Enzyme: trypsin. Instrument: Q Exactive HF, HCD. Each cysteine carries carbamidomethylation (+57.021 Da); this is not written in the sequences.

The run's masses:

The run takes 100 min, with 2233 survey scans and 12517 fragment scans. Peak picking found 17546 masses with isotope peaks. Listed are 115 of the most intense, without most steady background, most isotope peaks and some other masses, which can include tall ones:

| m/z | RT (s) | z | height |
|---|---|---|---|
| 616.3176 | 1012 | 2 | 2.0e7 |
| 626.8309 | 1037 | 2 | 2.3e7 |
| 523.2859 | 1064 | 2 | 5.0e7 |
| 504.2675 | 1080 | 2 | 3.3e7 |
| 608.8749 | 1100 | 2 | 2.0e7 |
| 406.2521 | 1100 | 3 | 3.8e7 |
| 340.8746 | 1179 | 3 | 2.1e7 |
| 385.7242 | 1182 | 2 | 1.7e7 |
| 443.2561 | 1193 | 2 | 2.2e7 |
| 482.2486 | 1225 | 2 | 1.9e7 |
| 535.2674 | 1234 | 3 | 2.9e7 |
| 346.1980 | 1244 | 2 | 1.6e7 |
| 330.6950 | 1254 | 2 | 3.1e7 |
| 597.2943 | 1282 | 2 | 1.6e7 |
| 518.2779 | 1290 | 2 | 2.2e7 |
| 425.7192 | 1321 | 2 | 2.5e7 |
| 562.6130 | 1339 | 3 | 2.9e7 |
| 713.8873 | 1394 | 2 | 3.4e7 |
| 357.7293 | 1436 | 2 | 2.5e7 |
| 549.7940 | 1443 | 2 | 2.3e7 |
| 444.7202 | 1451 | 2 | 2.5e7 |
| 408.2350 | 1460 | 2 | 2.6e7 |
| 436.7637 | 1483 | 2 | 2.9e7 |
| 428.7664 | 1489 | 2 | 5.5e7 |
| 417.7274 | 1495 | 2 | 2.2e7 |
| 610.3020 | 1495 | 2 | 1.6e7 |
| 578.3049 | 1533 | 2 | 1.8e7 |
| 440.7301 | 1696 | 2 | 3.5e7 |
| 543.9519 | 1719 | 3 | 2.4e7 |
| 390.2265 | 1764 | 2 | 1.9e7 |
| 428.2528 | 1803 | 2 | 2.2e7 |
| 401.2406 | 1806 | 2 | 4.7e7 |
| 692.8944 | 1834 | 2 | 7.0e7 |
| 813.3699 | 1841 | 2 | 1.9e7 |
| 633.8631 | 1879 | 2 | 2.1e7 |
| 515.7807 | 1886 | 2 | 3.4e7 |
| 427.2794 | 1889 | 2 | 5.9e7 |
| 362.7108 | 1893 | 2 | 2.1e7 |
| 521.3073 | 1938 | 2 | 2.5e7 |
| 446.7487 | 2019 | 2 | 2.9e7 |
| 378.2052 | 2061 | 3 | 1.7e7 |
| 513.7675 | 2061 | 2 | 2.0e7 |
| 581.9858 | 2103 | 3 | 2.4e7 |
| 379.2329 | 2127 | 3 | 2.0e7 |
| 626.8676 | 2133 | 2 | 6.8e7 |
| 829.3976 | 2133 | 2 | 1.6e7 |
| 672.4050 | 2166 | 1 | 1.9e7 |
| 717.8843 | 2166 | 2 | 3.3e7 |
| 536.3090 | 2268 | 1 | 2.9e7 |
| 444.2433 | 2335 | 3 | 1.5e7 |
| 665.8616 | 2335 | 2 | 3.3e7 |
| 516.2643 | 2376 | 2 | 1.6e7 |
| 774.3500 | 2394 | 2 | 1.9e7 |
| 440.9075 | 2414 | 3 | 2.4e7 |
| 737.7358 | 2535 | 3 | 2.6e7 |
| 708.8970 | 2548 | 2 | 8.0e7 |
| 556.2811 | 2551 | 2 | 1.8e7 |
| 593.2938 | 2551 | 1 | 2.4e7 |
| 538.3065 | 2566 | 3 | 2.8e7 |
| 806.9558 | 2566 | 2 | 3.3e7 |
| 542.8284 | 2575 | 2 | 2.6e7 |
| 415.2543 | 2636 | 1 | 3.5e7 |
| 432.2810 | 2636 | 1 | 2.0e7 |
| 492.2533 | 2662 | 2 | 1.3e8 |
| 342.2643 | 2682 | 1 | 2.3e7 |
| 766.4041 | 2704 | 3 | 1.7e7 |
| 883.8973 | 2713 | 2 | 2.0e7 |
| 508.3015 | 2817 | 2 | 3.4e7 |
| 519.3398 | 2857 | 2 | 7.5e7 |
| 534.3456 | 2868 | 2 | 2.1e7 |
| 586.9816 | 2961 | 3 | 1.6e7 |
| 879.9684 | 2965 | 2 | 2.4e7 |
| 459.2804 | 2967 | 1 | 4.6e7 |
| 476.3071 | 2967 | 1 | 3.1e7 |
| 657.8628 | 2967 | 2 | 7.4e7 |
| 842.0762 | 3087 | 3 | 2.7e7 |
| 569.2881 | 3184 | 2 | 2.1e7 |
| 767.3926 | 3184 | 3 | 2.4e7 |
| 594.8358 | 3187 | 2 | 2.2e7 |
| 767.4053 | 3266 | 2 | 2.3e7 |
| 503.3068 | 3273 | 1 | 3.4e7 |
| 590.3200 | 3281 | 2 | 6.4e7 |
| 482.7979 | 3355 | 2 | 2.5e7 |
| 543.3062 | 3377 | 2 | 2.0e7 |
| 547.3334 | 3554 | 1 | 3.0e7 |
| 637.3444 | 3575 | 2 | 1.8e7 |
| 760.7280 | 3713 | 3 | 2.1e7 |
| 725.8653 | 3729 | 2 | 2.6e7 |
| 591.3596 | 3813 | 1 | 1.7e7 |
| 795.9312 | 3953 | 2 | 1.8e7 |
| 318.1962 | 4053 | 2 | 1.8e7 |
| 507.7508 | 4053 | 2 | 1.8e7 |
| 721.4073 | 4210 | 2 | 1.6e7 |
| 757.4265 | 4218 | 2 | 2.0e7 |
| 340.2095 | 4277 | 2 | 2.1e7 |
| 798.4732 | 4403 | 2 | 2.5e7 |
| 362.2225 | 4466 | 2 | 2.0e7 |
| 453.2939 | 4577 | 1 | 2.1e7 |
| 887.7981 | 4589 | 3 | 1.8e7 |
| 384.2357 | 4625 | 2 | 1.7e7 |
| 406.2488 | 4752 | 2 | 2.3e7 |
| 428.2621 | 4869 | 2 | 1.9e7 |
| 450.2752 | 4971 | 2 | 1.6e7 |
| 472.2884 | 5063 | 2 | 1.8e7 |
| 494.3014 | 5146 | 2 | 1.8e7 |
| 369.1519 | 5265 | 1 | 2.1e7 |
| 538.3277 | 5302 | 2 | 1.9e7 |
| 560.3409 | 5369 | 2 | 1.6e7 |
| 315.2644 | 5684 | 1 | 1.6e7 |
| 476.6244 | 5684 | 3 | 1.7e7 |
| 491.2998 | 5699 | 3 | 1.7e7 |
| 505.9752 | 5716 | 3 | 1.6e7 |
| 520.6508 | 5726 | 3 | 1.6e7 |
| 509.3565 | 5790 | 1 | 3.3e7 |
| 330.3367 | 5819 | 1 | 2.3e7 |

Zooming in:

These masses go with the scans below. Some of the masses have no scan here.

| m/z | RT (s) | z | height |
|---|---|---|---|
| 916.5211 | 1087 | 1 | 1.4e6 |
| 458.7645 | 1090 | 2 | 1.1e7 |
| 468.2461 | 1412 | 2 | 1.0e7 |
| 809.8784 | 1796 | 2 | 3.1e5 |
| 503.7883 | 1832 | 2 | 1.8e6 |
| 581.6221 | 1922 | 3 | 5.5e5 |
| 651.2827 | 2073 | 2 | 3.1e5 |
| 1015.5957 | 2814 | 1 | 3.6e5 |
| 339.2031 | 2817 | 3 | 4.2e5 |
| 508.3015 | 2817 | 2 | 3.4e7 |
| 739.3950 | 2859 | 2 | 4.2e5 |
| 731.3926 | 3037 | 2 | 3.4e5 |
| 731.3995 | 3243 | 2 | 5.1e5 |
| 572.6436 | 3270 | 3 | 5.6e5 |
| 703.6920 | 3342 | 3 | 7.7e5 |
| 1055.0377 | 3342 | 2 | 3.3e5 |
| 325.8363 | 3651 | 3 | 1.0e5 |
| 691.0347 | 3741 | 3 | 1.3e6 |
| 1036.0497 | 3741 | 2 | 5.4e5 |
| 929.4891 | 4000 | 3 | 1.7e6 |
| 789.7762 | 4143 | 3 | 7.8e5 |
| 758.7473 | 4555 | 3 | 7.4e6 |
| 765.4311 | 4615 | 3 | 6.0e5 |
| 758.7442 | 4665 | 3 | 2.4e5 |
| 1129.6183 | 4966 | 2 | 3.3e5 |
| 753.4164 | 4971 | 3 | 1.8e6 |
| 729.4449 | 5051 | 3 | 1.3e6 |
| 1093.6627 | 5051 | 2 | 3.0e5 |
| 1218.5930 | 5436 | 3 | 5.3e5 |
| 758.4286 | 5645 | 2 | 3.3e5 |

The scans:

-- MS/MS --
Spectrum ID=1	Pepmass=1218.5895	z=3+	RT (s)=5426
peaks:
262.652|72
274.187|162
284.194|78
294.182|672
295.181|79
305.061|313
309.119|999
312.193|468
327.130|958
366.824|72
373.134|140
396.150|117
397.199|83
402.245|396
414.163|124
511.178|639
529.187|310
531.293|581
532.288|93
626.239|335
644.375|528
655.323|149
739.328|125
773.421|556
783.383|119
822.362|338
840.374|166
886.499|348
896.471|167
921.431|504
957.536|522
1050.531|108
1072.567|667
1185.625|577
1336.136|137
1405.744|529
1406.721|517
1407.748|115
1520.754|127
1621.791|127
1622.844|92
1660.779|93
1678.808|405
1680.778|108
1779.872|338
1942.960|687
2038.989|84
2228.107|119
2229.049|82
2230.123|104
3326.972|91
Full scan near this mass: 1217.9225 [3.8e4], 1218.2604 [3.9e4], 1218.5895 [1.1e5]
Putative IDs:
1. QSQSDPLTVEDQVATIYTGTNGYLDALEIEQVR	90%
Labelled peaks: y2 at 274.187; y3 at 402.245; y4 at 531.293; y5 at 644.375; y6 at 773.421; y7 at 886.499; y8 at 957.536; y9 at 1072.567; y10 at 1185.625; y12 at 1405.744; b3-NH3 at 327.130; b4-NH3 at 414.163; b5-NH3 at 529.187; b6-NH3 at 626.239; b7-NH3 at 739.328; b8-NH3 at 840.374; internal-PLT-H2O at 294.182; internal-PLT at 312.193; internal-EDQ at 373.134

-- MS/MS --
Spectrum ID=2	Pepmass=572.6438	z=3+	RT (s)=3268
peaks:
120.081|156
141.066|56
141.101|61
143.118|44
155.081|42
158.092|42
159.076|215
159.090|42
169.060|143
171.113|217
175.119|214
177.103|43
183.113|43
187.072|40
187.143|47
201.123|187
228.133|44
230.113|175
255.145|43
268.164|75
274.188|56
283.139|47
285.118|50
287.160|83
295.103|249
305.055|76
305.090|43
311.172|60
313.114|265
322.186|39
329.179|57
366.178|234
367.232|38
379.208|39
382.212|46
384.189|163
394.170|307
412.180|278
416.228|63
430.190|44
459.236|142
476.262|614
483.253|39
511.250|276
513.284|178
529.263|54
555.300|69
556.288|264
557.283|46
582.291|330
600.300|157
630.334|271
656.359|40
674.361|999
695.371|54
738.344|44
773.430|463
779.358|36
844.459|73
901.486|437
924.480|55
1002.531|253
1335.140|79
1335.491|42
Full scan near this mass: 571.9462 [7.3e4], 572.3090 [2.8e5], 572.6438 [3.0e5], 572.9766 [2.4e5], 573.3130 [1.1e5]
Putative IDs:
1. EGGSVAVLTGAVTPPGFR as its M+1 isotope	90%
2. EGGSVVALTGAVTPPGFR as its M+1 isotope	5%
Labelled peaks for the first candidate: y1 at 175.119; y2 at 322.186; y3 at 379.208; y4 at 476.262; y5++ at 287.160; y6 at 674.361; y7 at 773.430; y8 at 844.459; y9 at 901.486; y10 at 1002.531; b2 at 187.072; b5 at 430.190; b7 at 600.300; y1-NH3 at 158.092; y4-NH3 at 459.236; y5-NH3 at 556.288; y6-H2O at 656.359; b2-H2O at 169.060; b4-H2O at 313.114; b5-H2O at 412.180; b7-H2O at 582.291; b8-H2O at 695.371; b11-H2O at 924.480; a2 at 159.076; internal-VA-CO at 143.118; internal-PG at 155.081; internal-VA at 171.113; internal-VT-H2O at 183.113; internal-VT at 201.123; internal-GAV at 228.133; internal-TGA at 230.113; internal-TGAV at 329.179; imm F at 120.081

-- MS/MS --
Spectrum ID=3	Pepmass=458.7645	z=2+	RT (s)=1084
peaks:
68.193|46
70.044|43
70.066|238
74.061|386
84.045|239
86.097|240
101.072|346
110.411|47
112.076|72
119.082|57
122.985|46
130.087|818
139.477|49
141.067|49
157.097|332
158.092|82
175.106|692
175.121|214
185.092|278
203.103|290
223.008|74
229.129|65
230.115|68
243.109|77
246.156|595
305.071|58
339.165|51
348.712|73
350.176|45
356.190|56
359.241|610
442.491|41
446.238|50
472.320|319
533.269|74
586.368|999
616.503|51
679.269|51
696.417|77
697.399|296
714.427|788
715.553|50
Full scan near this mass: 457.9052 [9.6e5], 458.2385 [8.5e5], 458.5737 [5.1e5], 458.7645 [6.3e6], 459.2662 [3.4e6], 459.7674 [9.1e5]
Putative IDs:
1. TTQNLLAR	99%
Labelled peaks: y1 at 175.121; y2 at 246.156; y3 at 359.241; y4 at 472.320; y5 at 586.368; y6 at 714.427; b2 at 203.103; y1-NH3 at 158.092; y2-NH3 at 229.129; y6-NH3 at 697.399; b2-H2O at 185.092; a1 at 74.061; a2 at 175.106; internal-TQ at 230.115; internal-QN at 243.109; internal-QNL at 356.190; imm Q-NH3 at 84.045; imm L/I at 86.097; imm Q at 101.072

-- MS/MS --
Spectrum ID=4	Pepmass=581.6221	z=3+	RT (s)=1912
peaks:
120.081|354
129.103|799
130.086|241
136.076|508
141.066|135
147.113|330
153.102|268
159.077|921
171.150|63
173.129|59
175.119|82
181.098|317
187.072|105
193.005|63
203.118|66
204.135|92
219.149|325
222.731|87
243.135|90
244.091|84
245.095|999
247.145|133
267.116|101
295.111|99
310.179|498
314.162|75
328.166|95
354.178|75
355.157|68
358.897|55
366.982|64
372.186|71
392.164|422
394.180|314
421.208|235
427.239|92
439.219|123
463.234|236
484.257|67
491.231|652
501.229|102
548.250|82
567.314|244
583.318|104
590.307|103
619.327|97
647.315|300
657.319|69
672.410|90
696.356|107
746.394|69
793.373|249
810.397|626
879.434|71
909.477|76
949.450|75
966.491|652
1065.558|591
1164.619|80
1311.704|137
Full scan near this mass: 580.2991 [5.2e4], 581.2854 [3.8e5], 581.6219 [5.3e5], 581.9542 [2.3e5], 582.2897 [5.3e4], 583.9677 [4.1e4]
Putative IDs:
1. DAPM(+15.99)FVVGVNEKEYK as its M+1 isotope	99%
Labelled peaks: y1 at 147.113; y2 at 310.179; y3 at 439.219; y4 at 567.314; y5 at 696.356; y6 at 810.397; y7 at 909.477; y8 at 966.491; y9 at 1065.558; y10 at 1164.619; y11 at 1311.704; b2 at 187.072; y1-H2O at 129.103; y1-NH3 at 130.086; y3-H2O at 421.208; y6-NH3 at 793.373; a2 at 159.077; internal-FV-CO at 219.149; internal-PM(+15.99) at 245.095; internal-FV at 247.145; internal-M(+15.99)F-CO at 267.116; internal-M(+15.99)F at 295.111; internal-NEK-H2O at 354.178; internal-NEK at 372.186; internal-PM(+15.99)F at 392.164; internal-M(+15.99)FV at 394.180; internal-PM(+15.99)FV at 491.231; internal-NEKE at 501.229; imm F at 120.081; imm Y at 136.076

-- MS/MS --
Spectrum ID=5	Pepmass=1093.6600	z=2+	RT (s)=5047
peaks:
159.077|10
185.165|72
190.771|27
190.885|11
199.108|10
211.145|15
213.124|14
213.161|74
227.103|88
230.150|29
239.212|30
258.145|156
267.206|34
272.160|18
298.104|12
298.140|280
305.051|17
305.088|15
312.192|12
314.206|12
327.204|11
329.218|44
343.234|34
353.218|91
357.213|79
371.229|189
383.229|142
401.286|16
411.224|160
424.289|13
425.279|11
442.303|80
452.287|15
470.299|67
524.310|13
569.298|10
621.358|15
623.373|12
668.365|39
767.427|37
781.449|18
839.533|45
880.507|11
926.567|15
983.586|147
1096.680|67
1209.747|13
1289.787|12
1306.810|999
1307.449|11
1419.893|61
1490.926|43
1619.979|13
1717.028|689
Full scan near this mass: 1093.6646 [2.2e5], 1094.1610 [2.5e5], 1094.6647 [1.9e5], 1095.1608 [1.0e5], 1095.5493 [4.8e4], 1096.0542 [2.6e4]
Putative IDs:
1. IVTGVPEAIPLIGSPLVELLR	99%
Labelled peaks: y3 at 401.286; y7 at 839.533; y8 at 926.567; y9 at 983.586; y10 at 1096.680; y11 at 1209.747; y12 at 1306.810; y13 at 1419.893; y14 at 1490.926; y15 at 1619.979; y16 at 1717.028; b2 at 213.161; b3 at 314.206; b4 at 371.229; b5 at 470.299; b8 at 767.427; b9 at 880.507; y12-NH3 at 1289.787; b4-H2O at 353.218; b5-H2O at 452.287; a2 at 185.165; a4 at 343.234; a5 at 442.303; internal-TG at 159.077; internal-PE-CO at 199.108; internal-IP at 211.145; internal-PE at 227.103; internal-VTG at 258.145; internal-PEA at 298.140; internal-VTGV at 357.213; internal-PEAI at 411.224; internal-PEAIPL at 621.358

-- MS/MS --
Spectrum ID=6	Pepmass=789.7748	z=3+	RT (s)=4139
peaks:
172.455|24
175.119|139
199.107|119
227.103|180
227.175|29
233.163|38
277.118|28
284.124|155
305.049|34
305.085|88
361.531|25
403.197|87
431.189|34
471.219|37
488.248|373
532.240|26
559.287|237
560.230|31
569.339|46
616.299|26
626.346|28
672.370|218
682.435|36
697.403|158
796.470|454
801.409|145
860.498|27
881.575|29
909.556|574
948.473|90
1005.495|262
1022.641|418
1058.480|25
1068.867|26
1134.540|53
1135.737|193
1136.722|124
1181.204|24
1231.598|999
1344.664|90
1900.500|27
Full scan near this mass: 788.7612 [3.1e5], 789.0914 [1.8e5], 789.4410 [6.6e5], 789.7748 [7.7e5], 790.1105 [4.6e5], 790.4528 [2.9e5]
Putative IDs:
1. KGGLNVGAVLILPEGFELAPTDR as its M+1 isotope	99%
Labelled peaks: y1 at 175.119; y4 at 488.248; y5 at 559.287; y6 at 672.370; y7 at 801.409; y8 at 948.473; y9 at 1005.495; y10 at 1134.540; y11 at 1231.598; y11++ at 616.299; y12 at 1344.664; b6 at 569.339; b8 at 697.403; b9 at 796.470; b10 at 909.556; b11 at 1022.641; b12 at 1135.737; y4-NH3 at 471.219; internal-PT at 199.107; internal-PE at 227.103; internal-LI at 227.175; internal-FE at 277.118; internal-PEG at 284.124

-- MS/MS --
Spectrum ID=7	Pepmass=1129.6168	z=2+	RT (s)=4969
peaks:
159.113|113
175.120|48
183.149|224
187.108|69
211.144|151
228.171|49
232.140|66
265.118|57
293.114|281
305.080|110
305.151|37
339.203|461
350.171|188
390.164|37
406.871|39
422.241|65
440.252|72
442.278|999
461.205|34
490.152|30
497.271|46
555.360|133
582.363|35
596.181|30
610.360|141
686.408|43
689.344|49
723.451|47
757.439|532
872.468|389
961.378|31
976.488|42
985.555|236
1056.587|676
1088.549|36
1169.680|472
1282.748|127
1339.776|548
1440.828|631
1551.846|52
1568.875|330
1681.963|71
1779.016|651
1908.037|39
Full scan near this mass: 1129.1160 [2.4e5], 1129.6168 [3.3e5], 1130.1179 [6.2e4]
Putative IDs:
1. SVYEPLQTGLIAIDAMIPIGR as its M+1 isotope	99%
Labelled peaks: y1 at 175.120; y2 at 232.140; y4 at 442.278; y5 at 555.360; y6 at 686.408; y7 at 757.439; y8 at 872.468; y9 at 985.555; y10 at 1056.587; y11 at 1169.680; y12 at 1282.748; y13 at 1339.776; y14 at 1440.828; y15 at 1568.875; y16 at 1681.963; y17 at 1779.016; y18 at 1908.037; b2 at 187.108; b3 at 350.171; b6 at 689.344; b10 at 1088.549; y15-NH3 at 1551.846; b4-H2O at 461.205; a2 at 159.113; internal-PL-CO at 183.149; internal-PL at 211.144; internal-YE-CO at 265.118; internal-YE at 293.114; internal-PLQ at 339.203; internal-YEP at 390.164; internal-PLQT at 440.252; internal-PLQTG at 497.271; internal-PLQTGL at 610.360

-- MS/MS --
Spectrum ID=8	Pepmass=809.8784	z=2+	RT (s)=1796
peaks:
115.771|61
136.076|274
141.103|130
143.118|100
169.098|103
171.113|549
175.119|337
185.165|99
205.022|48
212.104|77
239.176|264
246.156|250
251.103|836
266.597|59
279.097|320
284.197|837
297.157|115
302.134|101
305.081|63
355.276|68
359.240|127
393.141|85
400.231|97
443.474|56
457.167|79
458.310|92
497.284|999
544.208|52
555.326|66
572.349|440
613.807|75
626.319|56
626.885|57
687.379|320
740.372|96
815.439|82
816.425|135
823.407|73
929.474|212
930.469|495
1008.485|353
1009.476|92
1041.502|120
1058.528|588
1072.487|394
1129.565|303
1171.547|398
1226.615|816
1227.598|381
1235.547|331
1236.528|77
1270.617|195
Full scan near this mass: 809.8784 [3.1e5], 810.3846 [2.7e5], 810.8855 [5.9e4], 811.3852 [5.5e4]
Putative IDs:
1. DYNPAQNEN(+0.98)NVLAR	95%
Labelled peaks: y1 at 175.119; y2 at 246.156; y3 at 359.240; y4 at 458.310; y5 at 572.349; y6 at 687.379; y7 at 816.425; y8 at 930.469; y9 at 1058.528; y10 at 1129.565; y11 at 1226.615; y11++ at 613.807; b2 at 279.097; b3 at 393.141; y5-NH3 at 555.326; y9-NH3 at 1041.502; b5-NH3 at 544.208; a2 at 251.103; internal-PA-CO at 141.103; internal-PA at 169.098; internal-NP at 212.104; internal-VLA at 284.197; internal-PAQ at 297.157; imm Y at 136.076

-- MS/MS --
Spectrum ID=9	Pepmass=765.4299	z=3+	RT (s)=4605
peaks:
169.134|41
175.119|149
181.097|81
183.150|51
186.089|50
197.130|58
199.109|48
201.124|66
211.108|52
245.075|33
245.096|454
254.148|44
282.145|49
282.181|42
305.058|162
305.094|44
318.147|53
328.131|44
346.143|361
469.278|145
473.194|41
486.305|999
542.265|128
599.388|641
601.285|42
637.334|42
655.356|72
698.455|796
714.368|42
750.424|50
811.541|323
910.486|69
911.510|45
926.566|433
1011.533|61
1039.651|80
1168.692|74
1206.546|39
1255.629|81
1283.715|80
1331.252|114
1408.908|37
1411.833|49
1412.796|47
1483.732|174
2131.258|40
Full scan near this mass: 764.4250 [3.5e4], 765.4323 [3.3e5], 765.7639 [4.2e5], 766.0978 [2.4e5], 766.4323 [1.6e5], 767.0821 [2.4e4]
Putative IDs:
1. (+42.01)-MATPTP(+15.99)LLKDELDIVIPTIR	50%
2. (+42.01)-MATP(+15.99)TPLLKDELDIVIPTIR	50%
Labelled peaks for the first candidate: y1 at 175.119; y4 at 486.305; y5 at 599.388; y6 at 698.455; y7 at 811.541; y8 at 926.566; y9 at 1039.651; y10 at 1168.692; y11 at 1283.715; b2 at 245.096; b3 at 346.143; b11 at 1255.629; b13 at 1483.732; y4-NH3 at 469.278; b3-H2O at 328.131; a3 at 318.147; internal-TP-H2O at 181.097; internal-TP at 199.109; internal-DE at 245.075

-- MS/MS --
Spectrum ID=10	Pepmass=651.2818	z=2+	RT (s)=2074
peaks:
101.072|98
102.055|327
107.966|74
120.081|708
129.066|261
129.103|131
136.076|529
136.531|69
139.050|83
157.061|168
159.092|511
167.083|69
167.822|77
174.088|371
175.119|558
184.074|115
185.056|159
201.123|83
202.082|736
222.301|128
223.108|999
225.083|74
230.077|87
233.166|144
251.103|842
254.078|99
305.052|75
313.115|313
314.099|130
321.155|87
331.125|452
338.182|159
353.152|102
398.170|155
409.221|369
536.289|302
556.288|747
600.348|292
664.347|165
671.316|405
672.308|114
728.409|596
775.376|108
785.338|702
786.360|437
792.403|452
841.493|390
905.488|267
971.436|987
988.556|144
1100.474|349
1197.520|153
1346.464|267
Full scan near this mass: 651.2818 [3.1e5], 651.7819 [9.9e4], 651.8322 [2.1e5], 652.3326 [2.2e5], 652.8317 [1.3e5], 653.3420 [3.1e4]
Putative IDs:
1. NSEWNDFAYR	99%
Labelled peaks: y1 at 175.119; y2 at 338.182; y3 at 409.221; y4 at 556.288; y5 at 671.316; y7 at 971.436; y8 at 1100.474; b2 at 202.082; b3 at 331.125; y2-NH3 at 321.155; b2-H2O at 184.074; b2-NH3 at 185.056; b3-H2O at 313.115; b3-NH3 at 314.099; a2 at 174.088; internal-ND at 230.077; imm E at 102.055; imm F at 120.081; imm Y at 136.076; imm W at 159.092

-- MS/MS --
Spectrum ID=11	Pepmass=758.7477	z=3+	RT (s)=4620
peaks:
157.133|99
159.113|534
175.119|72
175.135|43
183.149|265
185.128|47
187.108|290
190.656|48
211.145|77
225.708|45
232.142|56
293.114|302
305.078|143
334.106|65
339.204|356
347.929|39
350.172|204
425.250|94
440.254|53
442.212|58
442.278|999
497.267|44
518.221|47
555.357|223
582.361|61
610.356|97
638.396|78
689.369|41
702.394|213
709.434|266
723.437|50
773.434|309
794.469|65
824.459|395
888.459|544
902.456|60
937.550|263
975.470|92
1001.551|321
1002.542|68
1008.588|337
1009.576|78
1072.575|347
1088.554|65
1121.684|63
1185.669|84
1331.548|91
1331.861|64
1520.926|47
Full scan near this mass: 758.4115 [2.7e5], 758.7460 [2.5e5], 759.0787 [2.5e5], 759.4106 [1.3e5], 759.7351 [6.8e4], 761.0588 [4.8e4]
Putative IDs:
1. SVYEPLQTGLIAIDAM(+15.99)IPIGR as its M+1 isotope	98%
Labelled peaks: y1 at 175.119; y2 at 232.142; y4 at 442.278; y5 at 555.357; y6 at 702.394; y7 at 773.434; y8 at 888.459; y9 at 1001.551; y10 at 1072.575; y11 at 1185.669; b2 at 187.108; b3 at 350.172; b9 at 975.470; b10 at 1088.554; y4-NH3 at 425.250; y6-CH4SO at 638.396; y7-CH4SO at 709.434; y8-CH4SO at 824.459; y9-CH4SO at 937.550; y10-CH4SO at 1008.588; a2 at 159.113; internal-IA-CO at 157.133; internal-PL-CO at 183.149; internal-IA at 185.128; internal-PL at 211.145; internal-YE at 293.114; internal-DAM(+15.99) at 334.106; internal-PLQ at 339.204; internal-PLQTGL at 610.356

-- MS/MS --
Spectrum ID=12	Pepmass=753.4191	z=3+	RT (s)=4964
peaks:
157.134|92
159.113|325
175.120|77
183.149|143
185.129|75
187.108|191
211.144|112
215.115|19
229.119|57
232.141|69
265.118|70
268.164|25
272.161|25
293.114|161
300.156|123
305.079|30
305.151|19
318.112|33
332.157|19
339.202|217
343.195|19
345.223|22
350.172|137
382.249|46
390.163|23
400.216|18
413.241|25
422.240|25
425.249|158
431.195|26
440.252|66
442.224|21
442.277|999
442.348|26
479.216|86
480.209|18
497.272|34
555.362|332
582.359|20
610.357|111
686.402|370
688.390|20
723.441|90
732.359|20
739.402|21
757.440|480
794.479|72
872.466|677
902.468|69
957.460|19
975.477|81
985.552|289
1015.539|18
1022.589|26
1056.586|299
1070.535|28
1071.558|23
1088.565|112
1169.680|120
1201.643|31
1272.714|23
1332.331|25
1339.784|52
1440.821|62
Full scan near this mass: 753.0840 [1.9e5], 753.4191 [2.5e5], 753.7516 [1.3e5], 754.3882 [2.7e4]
Putative IDs:
1. SVYEPLQTGLIAIDAMIPIGR as its M+1 isotope	99%
Labelled peaks: y1 at 175.120; y2 at 232.141; y3 at 345.223; y4 at 442.277; y5 at 555.362; y6 at 686.402; y7 at 757.440; y8 at 872.466; y9 at 985.552; y10 at 1056.586; y11 at 1169.680; y13 at 1339.784; y14 at 1440.821; b2 at 187.108; b3 at 350.172; b4 at 479.216; b9 at 975.477; b10 at 1088.565; b11 at 1201.643; y2-NH3 at 215.115; y4-NH3 at 425.249; b3-H2O at 332.157; b9-H2O at 957.460; a2 at 159.113; internal-IA-CO at 157.134; internal-PL-CO at 183.149; internal-IA at 185.129; internal-PL at 211.144; internal-ID at 229.119; internal-YE-CO at 265.118; internal-PIG at 268.164; internal-TGL at 272.161; internal-YE at 293.114; internal-AID at 300.156; internal-DAM at 318.112; internal-PLQ at 339.202; internal-IAID at 413.241; internal-IDAM at 431.195; internal-PLQT at 440.252; internal-PLQTG at 497.272; internal-PLQTGL at 610.357

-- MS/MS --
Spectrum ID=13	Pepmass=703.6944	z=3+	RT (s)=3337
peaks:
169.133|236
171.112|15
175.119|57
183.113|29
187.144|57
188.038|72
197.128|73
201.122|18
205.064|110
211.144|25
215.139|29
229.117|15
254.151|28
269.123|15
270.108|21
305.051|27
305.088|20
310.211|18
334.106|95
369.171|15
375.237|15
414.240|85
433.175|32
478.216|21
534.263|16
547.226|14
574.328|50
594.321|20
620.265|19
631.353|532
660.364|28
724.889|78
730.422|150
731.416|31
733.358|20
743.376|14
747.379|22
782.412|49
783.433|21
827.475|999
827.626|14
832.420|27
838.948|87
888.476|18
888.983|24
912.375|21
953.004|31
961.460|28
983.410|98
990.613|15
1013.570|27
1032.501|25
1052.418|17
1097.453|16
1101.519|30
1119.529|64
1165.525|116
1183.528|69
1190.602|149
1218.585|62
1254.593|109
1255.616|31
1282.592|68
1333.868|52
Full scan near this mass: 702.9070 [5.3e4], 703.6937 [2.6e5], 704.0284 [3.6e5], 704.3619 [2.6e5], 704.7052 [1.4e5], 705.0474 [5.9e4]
Putative IDs:
1. GM(+15.99)EVIDTGAALSVPVGGATLGR + a sodium ion in place of a proton (+21.982 Da) (site open)	90%
Labelled peaks: y1 at 175.119; y6 at 574.328; y7 at 631.353; y8 at 730.422; y9 at 827.475; y9++ at 414.240; y11 at 1013.570; y17++ at 782.412; y18++ at 838.948; y19++ at 888.476; y20++ at 953.004; b2 at 205.064; b3 at 334.106; b4 at 433.175; b9 at 912.375; b10 at 983.410; b12 at 1183.528; b13 at 1282.592; b3-CH4SO at 270.108; b11-CH4SO at 1032.501; b12-CH4SO at 1119.529; b12-H2O at 1165.525; a13 at 1254.593; internal-VP-CO at 169.133; internal-LG at 171.112; internal-LS-H2O at 183.113; internal-TL-CO at 187.144; internal-VP at 197.128; internal-LS at 201.122; internal-TL at 215.139; internal-EV at 229.117; internal-PVG at 254.151; y19++ M+1 at 888.983

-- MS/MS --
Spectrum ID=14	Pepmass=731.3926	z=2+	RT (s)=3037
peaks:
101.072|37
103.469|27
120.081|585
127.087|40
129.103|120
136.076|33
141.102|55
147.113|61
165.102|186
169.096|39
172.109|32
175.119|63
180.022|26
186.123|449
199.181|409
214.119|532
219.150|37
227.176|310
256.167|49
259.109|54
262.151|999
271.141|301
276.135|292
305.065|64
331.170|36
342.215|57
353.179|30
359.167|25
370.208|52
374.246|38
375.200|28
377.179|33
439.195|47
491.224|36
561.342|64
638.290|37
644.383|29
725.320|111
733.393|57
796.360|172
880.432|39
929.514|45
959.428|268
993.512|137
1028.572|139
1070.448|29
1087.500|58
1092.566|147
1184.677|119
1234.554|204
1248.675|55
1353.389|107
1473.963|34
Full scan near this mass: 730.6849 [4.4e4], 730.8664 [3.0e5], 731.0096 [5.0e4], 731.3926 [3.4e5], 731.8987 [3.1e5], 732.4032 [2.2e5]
Putative IDs:
1. NVGVVLM(+15.99)GDGLMIK	99%
Labelled peaks: y1 at 147.113; y5 at 561.342; y7 at 733.393; y8 at 880.432; y9 at 993.512; y10 at 1092.566; y12 at 1248.675; b2 at 214.119; b3 at 271.141; b4 at 370.208; y1-H2O at 129.103; y9-CH4SO at 929.514; y12-CH4SO at 1184.677; b4-NH3 at 353.179; a2 at 186.123; a4 at 342.215; internal-VGV at 256.167

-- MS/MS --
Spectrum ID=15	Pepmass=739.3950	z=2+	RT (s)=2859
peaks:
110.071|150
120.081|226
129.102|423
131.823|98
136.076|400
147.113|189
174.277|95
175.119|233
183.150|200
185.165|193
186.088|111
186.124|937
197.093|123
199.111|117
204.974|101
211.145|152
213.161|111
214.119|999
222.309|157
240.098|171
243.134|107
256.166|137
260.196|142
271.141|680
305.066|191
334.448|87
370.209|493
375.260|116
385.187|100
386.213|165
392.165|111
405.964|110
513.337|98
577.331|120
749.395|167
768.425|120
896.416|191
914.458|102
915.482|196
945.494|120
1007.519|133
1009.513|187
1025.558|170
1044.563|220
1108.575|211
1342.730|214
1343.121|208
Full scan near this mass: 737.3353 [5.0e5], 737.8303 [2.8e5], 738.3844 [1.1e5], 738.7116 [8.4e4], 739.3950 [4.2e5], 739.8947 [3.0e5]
Against scan 14, the neutral mass is about 16.00 Da heavier. The peaks in common include that scan's b2, b3, b4 and y1. Moved by the same mass: that scan's y7 to 749.395, y8 to 896.416, y9 to 1009.513, y10 to 1108.575.
Putative IDs:
1. NVGVVLM(+15.99)GDGLM(+15.99)IK	99%
Labelled peaks: y1 at 147.113; y2 at 260.196; y5 at 577.331; y7 at 749.395; y8 at 896.416; y9 at 1009.513; y10 at 1108.575; b2 at 214.119; b3 at 271.141; b4 at 370.209; y1-H2O at 129.102; y5-CH4SO at 513.337; b2-NH3 at 197.093; a2 at 186.124; internal-VL-CO at 185.165; internal-VL at 213.161; internal-VGV at 256.166

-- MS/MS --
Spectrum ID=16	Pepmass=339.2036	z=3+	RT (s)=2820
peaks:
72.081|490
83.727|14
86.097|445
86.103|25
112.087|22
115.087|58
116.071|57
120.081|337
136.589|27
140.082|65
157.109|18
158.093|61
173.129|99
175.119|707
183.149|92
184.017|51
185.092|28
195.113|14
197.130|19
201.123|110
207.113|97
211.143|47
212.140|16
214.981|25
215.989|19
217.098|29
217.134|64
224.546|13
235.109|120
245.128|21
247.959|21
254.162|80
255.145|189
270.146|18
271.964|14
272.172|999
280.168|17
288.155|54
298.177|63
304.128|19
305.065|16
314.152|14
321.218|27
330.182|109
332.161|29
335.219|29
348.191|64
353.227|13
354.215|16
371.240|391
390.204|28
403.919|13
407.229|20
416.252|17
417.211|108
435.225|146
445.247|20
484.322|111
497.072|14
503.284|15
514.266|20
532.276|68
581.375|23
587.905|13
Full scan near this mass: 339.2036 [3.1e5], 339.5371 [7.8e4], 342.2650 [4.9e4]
Putative IDs:
1. YSLAPLVPR	95%
Labelled peaks: y1 at 175.119; y2 at 272.172; y2++ at 136.589; y3 at 371.240; y4 at 484.322; y5 at 581.375; b4 at 435.225; b5 at 532.276; y1-H2O at 157.109; y1-NH3 at 158.093; y2-H2O at 254.162; y2-NH3 at 255.145; y3-H2O at 353.227; y3-NH3 at 354.215; b4-H2O at 417.211; b5-H2O at 514.266; a4 at 407.229; internal-SL-CO at 173.129; internal-PL-CO at 183.149; internal-VP at 197.130; internal-SL at 201.123; internal-PL at 211.143; imm V at 72.081; imm L/I at 86.097; imm R-NH3 at 112.087

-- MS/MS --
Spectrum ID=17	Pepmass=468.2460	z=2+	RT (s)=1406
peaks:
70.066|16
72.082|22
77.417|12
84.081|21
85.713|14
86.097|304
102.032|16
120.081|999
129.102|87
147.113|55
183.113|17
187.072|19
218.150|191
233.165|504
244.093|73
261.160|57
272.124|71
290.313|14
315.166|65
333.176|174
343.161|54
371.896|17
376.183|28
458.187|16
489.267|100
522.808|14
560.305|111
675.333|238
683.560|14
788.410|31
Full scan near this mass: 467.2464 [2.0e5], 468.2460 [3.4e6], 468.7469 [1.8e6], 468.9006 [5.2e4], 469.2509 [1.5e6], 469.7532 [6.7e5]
Putative IDs:
1. FLDAGVDAK	98%
Labelled peaks: y1 at 147.113; y2 at 218.150; y3 at 333.176; y5 at 489.267; y6 at 560.305; y7 at 675.333; y8 at 788.410; b2 at 261.160; b3 at 376.183; y1-H2O at 129.102; y3-H2O at 315.166; a2 at 233.165; internal-DA at 187.072; internal-DAG at 244.093; internal-GVD at 272.124; internal-DAGV at 343.161; imm V at 72.082; imm K-NH3 at 84.081; imm L/I at 86.097; imm F at 120.081

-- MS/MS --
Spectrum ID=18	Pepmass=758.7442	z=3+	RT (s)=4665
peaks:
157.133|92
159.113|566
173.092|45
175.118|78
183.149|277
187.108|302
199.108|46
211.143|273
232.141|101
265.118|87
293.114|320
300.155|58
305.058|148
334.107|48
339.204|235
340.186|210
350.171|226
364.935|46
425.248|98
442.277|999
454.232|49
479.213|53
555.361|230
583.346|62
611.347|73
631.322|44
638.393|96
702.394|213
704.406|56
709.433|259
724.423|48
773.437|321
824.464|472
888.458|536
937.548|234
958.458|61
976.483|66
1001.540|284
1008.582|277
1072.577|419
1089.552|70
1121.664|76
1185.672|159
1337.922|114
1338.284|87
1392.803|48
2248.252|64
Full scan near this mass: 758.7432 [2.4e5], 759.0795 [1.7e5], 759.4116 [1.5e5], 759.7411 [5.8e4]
Putative IDs:
1. SVYEPLQ(+0.98)TGLIAIDAM(+15.99)IPIGR	65%
2. SVYEPLQTGLIAIDAM(+15.99)IPIGR as its M+1 isotope	25%
Labelled peaks for the first candidate: y1 at 175.118; y2 at 232.141; y4 at 442.277; y5 at 555.361; y6 at 702.394; y7 at 773.437; y8 at 888.458; y9 at 1001.540; y10 at 1072.577; y11 at 1185.672; b2 at 187.108; b3 at 350.171; b4 at 479.213; b10 at 1089.552; y4-NH3 at 425.248; y6-CH4SO at 638.393; y7-CH4SO at 709.433; y8-CH4SO at 824.464; y9-CH4SO at 937.548; y10-CH4SO at 1008.582; y11-CH4SO at 1121.664; b9-H2O at 958.458; a2 at 159.113; internal-PL-CO at 183.149; internal-PL at 211.143; internal-YE-CO at 265.118; internal-YE at 293.114; internal-AID at 300.155; internal-DAM(+15.99) at 334.107; internal-EPL at 340.186

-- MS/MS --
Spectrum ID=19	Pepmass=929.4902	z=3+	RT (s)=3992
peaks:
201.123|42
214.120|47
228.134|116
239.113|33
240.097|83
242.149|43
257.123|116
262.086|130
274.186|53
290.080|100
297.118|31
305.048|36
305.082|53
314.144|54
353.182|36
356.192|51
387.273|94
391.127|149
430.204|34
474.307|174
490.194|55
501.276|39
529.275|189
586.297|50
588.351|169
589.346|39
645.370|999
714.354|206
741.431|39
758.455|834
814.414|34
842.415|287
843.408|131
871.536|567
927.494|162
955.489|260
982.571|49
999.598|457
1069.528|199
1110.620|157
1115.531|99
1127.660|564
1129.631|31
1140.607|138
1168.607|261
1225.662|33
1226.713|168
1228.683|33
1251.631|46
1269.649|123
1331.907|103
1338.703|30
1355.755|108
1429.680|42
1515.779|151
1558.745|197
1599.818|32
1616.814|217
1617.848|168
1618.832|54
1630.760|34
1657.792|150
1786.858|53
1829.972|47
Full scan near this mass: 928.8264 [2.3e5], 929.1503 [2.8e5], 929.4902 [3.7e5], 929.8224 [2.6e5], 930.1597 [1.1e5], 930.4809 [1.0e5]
Putative IDs:
1. GRDTVGQQINVTCEVQQLLGNSLVR as its M+2 isotope	99%
Labelled peaks: y2 at 274.186; y3 at 387.273; y4 at 474.307; y5 at 588.351; y6 at 645.370; y7 at 758.455; y8 at 871.536; y9 at 999.598; y10 at 1127.660; y11 at 1226.713; y12 at 1355.755; y13 at 1515.779; y14 at 1616.814; y16 at 1829.972; b4 at 430.204; b5 at 529.275; b6 at 586.297; b7 at 714.354; b8 at 842.415; b9 at 955.489; b10 at 1069.528; b11 at 1168.607; b12 at 1269.649; b13 at 1429.680; b14 at 1558.745; b15 at 1657.792; y7-NH3 at 741.431; y9-NH3 at 982.571; y10-NH3 at 1110.620; y14-NH3 at 1599.818; b12-H2O at 1251.631; a5 at 501.276; a8 at 814.414; a11 at 1140.607; internal-TV at 201.123; internal-NV at 214.120; internal-IN at 228.134; internal-QI at 242.149; internal-QQ at 257.123; internal-TC at 262.086; internal-CE at 290.080; internal-GQQ at 314.144; internal-QIN at 356.192; internal-TCE at 391.127; internal-VTCE at 490.194

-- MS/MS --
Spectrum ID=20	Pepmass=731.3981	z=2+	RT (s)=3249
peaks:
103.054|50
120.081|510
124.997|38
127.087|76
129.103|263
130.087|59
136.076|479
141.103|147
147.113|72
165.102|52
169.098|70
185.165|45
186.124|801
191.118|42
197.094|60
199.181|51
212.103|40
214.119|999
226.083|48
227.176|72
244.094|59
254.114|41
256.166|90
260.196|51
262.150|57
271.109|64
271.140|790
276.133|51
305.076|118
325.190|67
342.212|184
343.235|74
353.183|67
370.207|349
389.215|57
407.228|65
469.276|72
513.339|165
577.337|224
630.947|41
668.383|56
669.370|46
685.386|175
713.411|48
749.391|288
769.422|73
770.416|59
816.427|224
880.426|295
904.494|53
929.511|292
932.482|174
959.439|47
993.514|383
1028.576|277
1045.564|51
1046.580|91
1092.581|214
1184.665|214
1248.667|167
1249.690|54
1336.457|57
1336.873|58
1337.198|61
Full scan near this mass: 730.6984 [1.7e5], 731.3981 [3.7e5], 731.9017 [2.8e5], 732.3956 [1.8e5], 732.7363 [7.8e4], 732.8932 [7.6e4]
Same precursor as scan 14, but 4 min later. A modification may sit on another residue here, which would move the fragments between the two sites. Recurring here: that scan's b2, b3, b4, y1, y8, y9, y10 and y12.
Putative IDs:
1. NVGVVLMGDGLM(+15.99)IK	99%
Labelled peaks: y1 at 147.113; y2 at 260.196; y3 at 407.228; y5 at 577.337; y7 at 749.391; y8 at 880.426; y9 at 993.514; y10 at 1092.581; y12 at 1248.667; b2 at 214.119; b3 at 271.140; b4 at 370.207; b5 at 469.276; b7 at 713.411; b8 at 770.416; y1-H2O at 129.103; y1-NH3 at 130.087; y3-CH4SO at 343.235; y5-CH4SO at 513.339; y7-CH4SO at 685.386; y8-CH4SO at 816.427; y9-CH4SO at 929.511; y10-CH4SO at 1028.576; y12-CH4SO at 1184.665; b2-NH3 at 197.094; b3-NH3 at 254.114; b4-NH3 at 353.183; a2 at 186.124; a4 at 342.212; internal-VGV at 256.166

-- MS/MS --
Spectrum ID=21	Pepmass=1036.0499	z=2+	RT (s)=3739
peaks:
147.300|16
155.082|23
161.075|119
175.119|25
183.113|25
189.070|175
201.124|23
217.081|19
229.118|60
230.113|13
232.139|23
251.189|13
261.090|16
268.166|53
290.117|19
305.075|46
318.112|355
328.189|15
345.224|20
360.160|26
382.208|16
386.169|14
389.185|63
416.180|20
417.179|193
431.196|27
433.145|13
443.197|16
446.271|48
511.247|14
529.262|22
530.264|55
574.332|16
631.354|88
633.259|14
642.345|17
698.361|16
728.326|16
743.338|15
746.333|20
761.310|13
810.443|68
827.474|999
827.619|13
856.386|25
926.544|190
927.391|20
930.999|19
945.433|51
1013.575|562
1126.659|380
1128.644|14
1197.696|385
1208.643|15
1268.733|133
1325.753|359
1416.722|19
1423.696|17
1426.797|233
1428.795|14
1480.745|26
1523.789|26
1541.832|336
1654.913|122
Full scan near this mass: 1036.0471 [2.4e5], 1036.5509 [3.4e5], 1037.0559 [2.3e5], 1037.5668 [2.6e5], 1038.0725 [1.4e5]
Compared with scan 13, this peptide measures about 37.98 Da lighter. Shared peaks include that scan's y1, y6, y7, y9 and y11. Moved by the same mass: scan 13's b10 to 945.433.
Putative IDs:
1. GMEVIDTGAALSVPVGGATLGR	99%
Labelled peaks: y1 at 175.119; y2 at 232.139; y3 at 345.224; y4 at 446.271; y6 at 574.332; y7 at 631.354; y9 at 827.474; y10 at 926.544; y11 at 1013.575; y12 at 1126.659; y13 at 1197.696; y14 at 1268.733; y15 at 1325.753; y16 at 1426.797; y17 at 1541.832; y18 at 1654.913; b2 at 189.070; b3 at 318.112; b4 at 417.179; b5 at 530.264; b7 at 746.333; b10 at 945.433; y9-NH3 at 810.443; b7-H2O at 728.326; b9-H2O at 856.386; a2 at 161.075; a3 at 290.117; a4 at 389.185; internal-LS-H2O at 183.113; internal-LS at 201.124; internal-DT at 217.081; internal-EV at 229.118; internal-TGA at 230.113; internal-ME at 261.090; internal-VID at 328.189; internal-MEV at 360.160; internal-PVGGA at 382.208

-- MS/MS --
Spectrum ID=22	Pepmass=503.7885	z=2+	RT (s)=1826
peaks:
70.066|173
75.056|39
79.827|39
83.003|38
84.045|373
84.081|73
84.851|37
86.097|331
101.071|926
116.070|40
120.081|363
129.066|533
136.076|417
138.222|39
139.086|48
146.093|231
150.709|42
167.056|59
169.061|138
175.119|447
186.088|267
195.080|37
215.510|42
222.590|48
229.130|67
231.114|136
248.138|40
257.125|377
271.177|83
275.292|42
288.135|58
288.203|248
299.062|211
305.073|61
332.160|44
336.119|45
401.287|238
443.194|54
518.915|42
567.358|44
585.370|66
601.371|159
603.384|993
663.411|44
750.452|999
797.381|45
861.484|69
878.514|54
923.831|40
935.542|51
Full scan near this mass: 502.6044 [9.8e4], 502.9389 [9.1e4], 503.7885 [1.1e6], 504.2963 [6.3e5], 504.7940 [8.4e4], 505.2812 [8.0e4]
Putative IDs:
1. AGQFTTLIR	99%
Labelled peaks: y1 at 175.119; y2 at 288.203; y3 at 401.287; y5 at 603.384; y6 at 750.452; y7 at 878.514; y8 at 935.542; b2 at 129.066; b3 at 257.125; y2-NH3 at 271.177; y5-H2O at 585.370; y7-NH3 at 861.484; a2 at 101.071; a3 at 229.130; internal-GQ at 186.088; imm Q-NH3 at 84.045; imm L/I at 86.097; imm F at 120.081

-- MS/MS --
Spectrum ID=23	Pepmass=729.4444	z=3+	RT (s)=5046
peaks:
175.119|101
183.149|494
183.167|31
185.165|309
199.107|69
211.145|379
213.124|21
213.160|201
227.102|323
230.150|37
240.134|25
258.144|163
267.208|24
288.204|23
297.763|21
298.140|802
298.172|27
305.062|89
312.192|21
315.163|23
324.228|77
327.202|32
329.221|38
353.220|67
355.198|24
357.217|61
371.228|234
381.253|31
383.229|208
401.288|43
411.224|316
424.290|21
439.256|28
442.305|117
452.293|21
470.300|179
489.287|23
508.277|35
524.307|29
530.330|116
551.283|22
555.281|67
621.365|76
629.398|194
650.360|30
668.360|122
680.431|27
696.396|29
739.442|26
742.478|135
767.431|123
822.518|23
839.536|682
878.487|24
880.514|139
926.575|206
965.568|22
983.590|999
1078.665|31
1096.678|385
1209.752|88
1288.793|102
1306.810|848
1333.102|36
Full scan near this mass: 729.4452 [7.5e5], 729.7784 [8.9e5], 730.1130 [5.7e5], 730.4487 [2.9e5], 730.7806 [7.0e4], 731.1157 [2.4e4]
Same neutral mass as scan 5, in a different charge state and at about the same time. The peaks in common include scan 5's b9, y3, y7, y8, y9, y10, y11 and y12.
Putative IDs:
1. IVTGVPEAIPLIGSPLVELLR	99%
Labelled peaks: y1 at 175.119; y2 at 288.204; y3 at 401.288; y4 at 530.330; y5 at 629.398; y6 at 742.478; y7 at 839.536; y8 at 926.575; y9 at 983.590; y10 at 1096.678; y11 at 1209.752; y12 at 1306.810; b2 at 213.160; b4 at 371.228; b5 at 470.300; b7 at 696.396; b8 at 767.431; b9 at 880.514; y10-H2O at 1078.665; y12-H2O at 1288.793; b4-H2O at 353.220; a2 at 185.165; a5 at 442.305; internal-IP-CO at 183.149; internal-PE-CO at 199.107; internal-IP at 211.145; internal-PE at 227.102; internal-VTG-H2O at 240.134; internal-VTG at 258.144; internal-PEA at 298.140; internal-IPL at 324.228; internal-TGVP at 355.198; internal-PLIG at 381.253; internal-PEAI at 411.224; internal-PLVE at 439.256; internal-PEAIP at 508.277; internal-PEAIPL at 621.365

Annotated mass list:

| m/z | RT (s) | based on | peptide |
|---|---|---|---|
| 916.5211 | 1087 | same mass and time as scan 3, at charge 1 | TTQNLLAR |
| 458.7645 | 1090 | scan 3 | TTQNLLAR |
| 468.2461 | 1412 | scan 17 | FLDAGVDAK |
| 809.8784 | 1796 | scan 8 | DYNPAQNEN(+0.98)NVLAR |
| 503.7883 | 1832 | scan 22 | AGQFTTLIR |
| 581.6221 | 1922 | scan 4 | DAPM(+15.99)FVVGVNEKEYK as its M+1 isotope |
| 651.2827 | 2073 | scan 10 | NSEWNDFAYR |
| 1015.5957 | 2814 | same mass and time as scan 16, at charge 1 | YSLAPLVPR |
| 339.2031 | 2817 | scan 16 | YSLAPLVPR |
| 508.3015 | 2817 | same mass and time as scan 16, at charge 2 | YSLAPLVPR |
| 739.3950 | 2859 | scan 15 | NVGVVLM(+15.99)GDGLM(+15.99)IK |
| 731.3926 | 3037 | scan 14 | NVGVVLM(+15.99)GDGLMIK |
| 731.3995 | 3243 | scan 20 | NVGVVLMGDGLM(+15.99)IK |
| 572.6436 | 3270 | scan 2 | EGGSVAVLTGAVTPPGFR as its M+1 isotope |
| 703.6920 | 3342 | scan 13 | GM(+15.99)EVIDTGAALSVPVGGATLGR, carrying a sodium ion in place of a proton (+21.982 Da) at an undetermined site |
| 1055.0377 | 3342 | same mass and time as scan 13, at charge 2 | GM(+15.99)EVIDTGAALSVPVGGATLGR with a sodium ion in place of a proton (+21.982 Da); the site is not settled |
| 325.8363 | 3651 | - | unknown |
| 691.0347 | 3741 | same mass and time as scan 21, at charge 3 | GMEVIDTGAALSVPVGGATLGR |
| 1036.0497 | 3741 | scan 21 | GMEVIDTGAALSVPVGGATLGR |
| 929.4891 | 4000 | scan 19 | GRDTVGQQINVTCEVQQLLGNSLVR as its M+2 isotope |
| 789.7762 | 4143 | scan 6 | KGGLNVGAVLILPEGFELAPTDR as its M+1 isotope |
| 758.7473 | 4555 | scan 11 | SVYEPLQTGLIAIDAM(+15.99)IPIGR as its M+1 isotope |
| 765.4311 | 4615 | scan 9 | (+42.01)-MATPTP(+15.99)LLKDELDIVIPTIR (site uncertain) |
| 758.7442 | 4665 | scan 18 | SVYEPLQ(+0.98)TGLIAIDAM(+15.99)IPIGR (uncertain) |
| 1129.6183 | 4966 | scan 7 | SVYEPLQTGLIAIDAMIPIGR as its M+1 isotope |
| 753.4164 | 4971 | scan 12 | SVYEPLQTGLIAIDAMIPIGR as its M+1 isotope |
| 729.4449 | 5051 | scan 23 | IVTGVPEAIPLIGSPLVELLR |
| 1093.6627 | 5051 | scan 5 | IVTGVPEAIPLIGSPLVELLR |
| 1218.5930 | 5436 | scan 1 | QSQSDPLTVEDQVATIYTGTNGYLDALEIEQVR |
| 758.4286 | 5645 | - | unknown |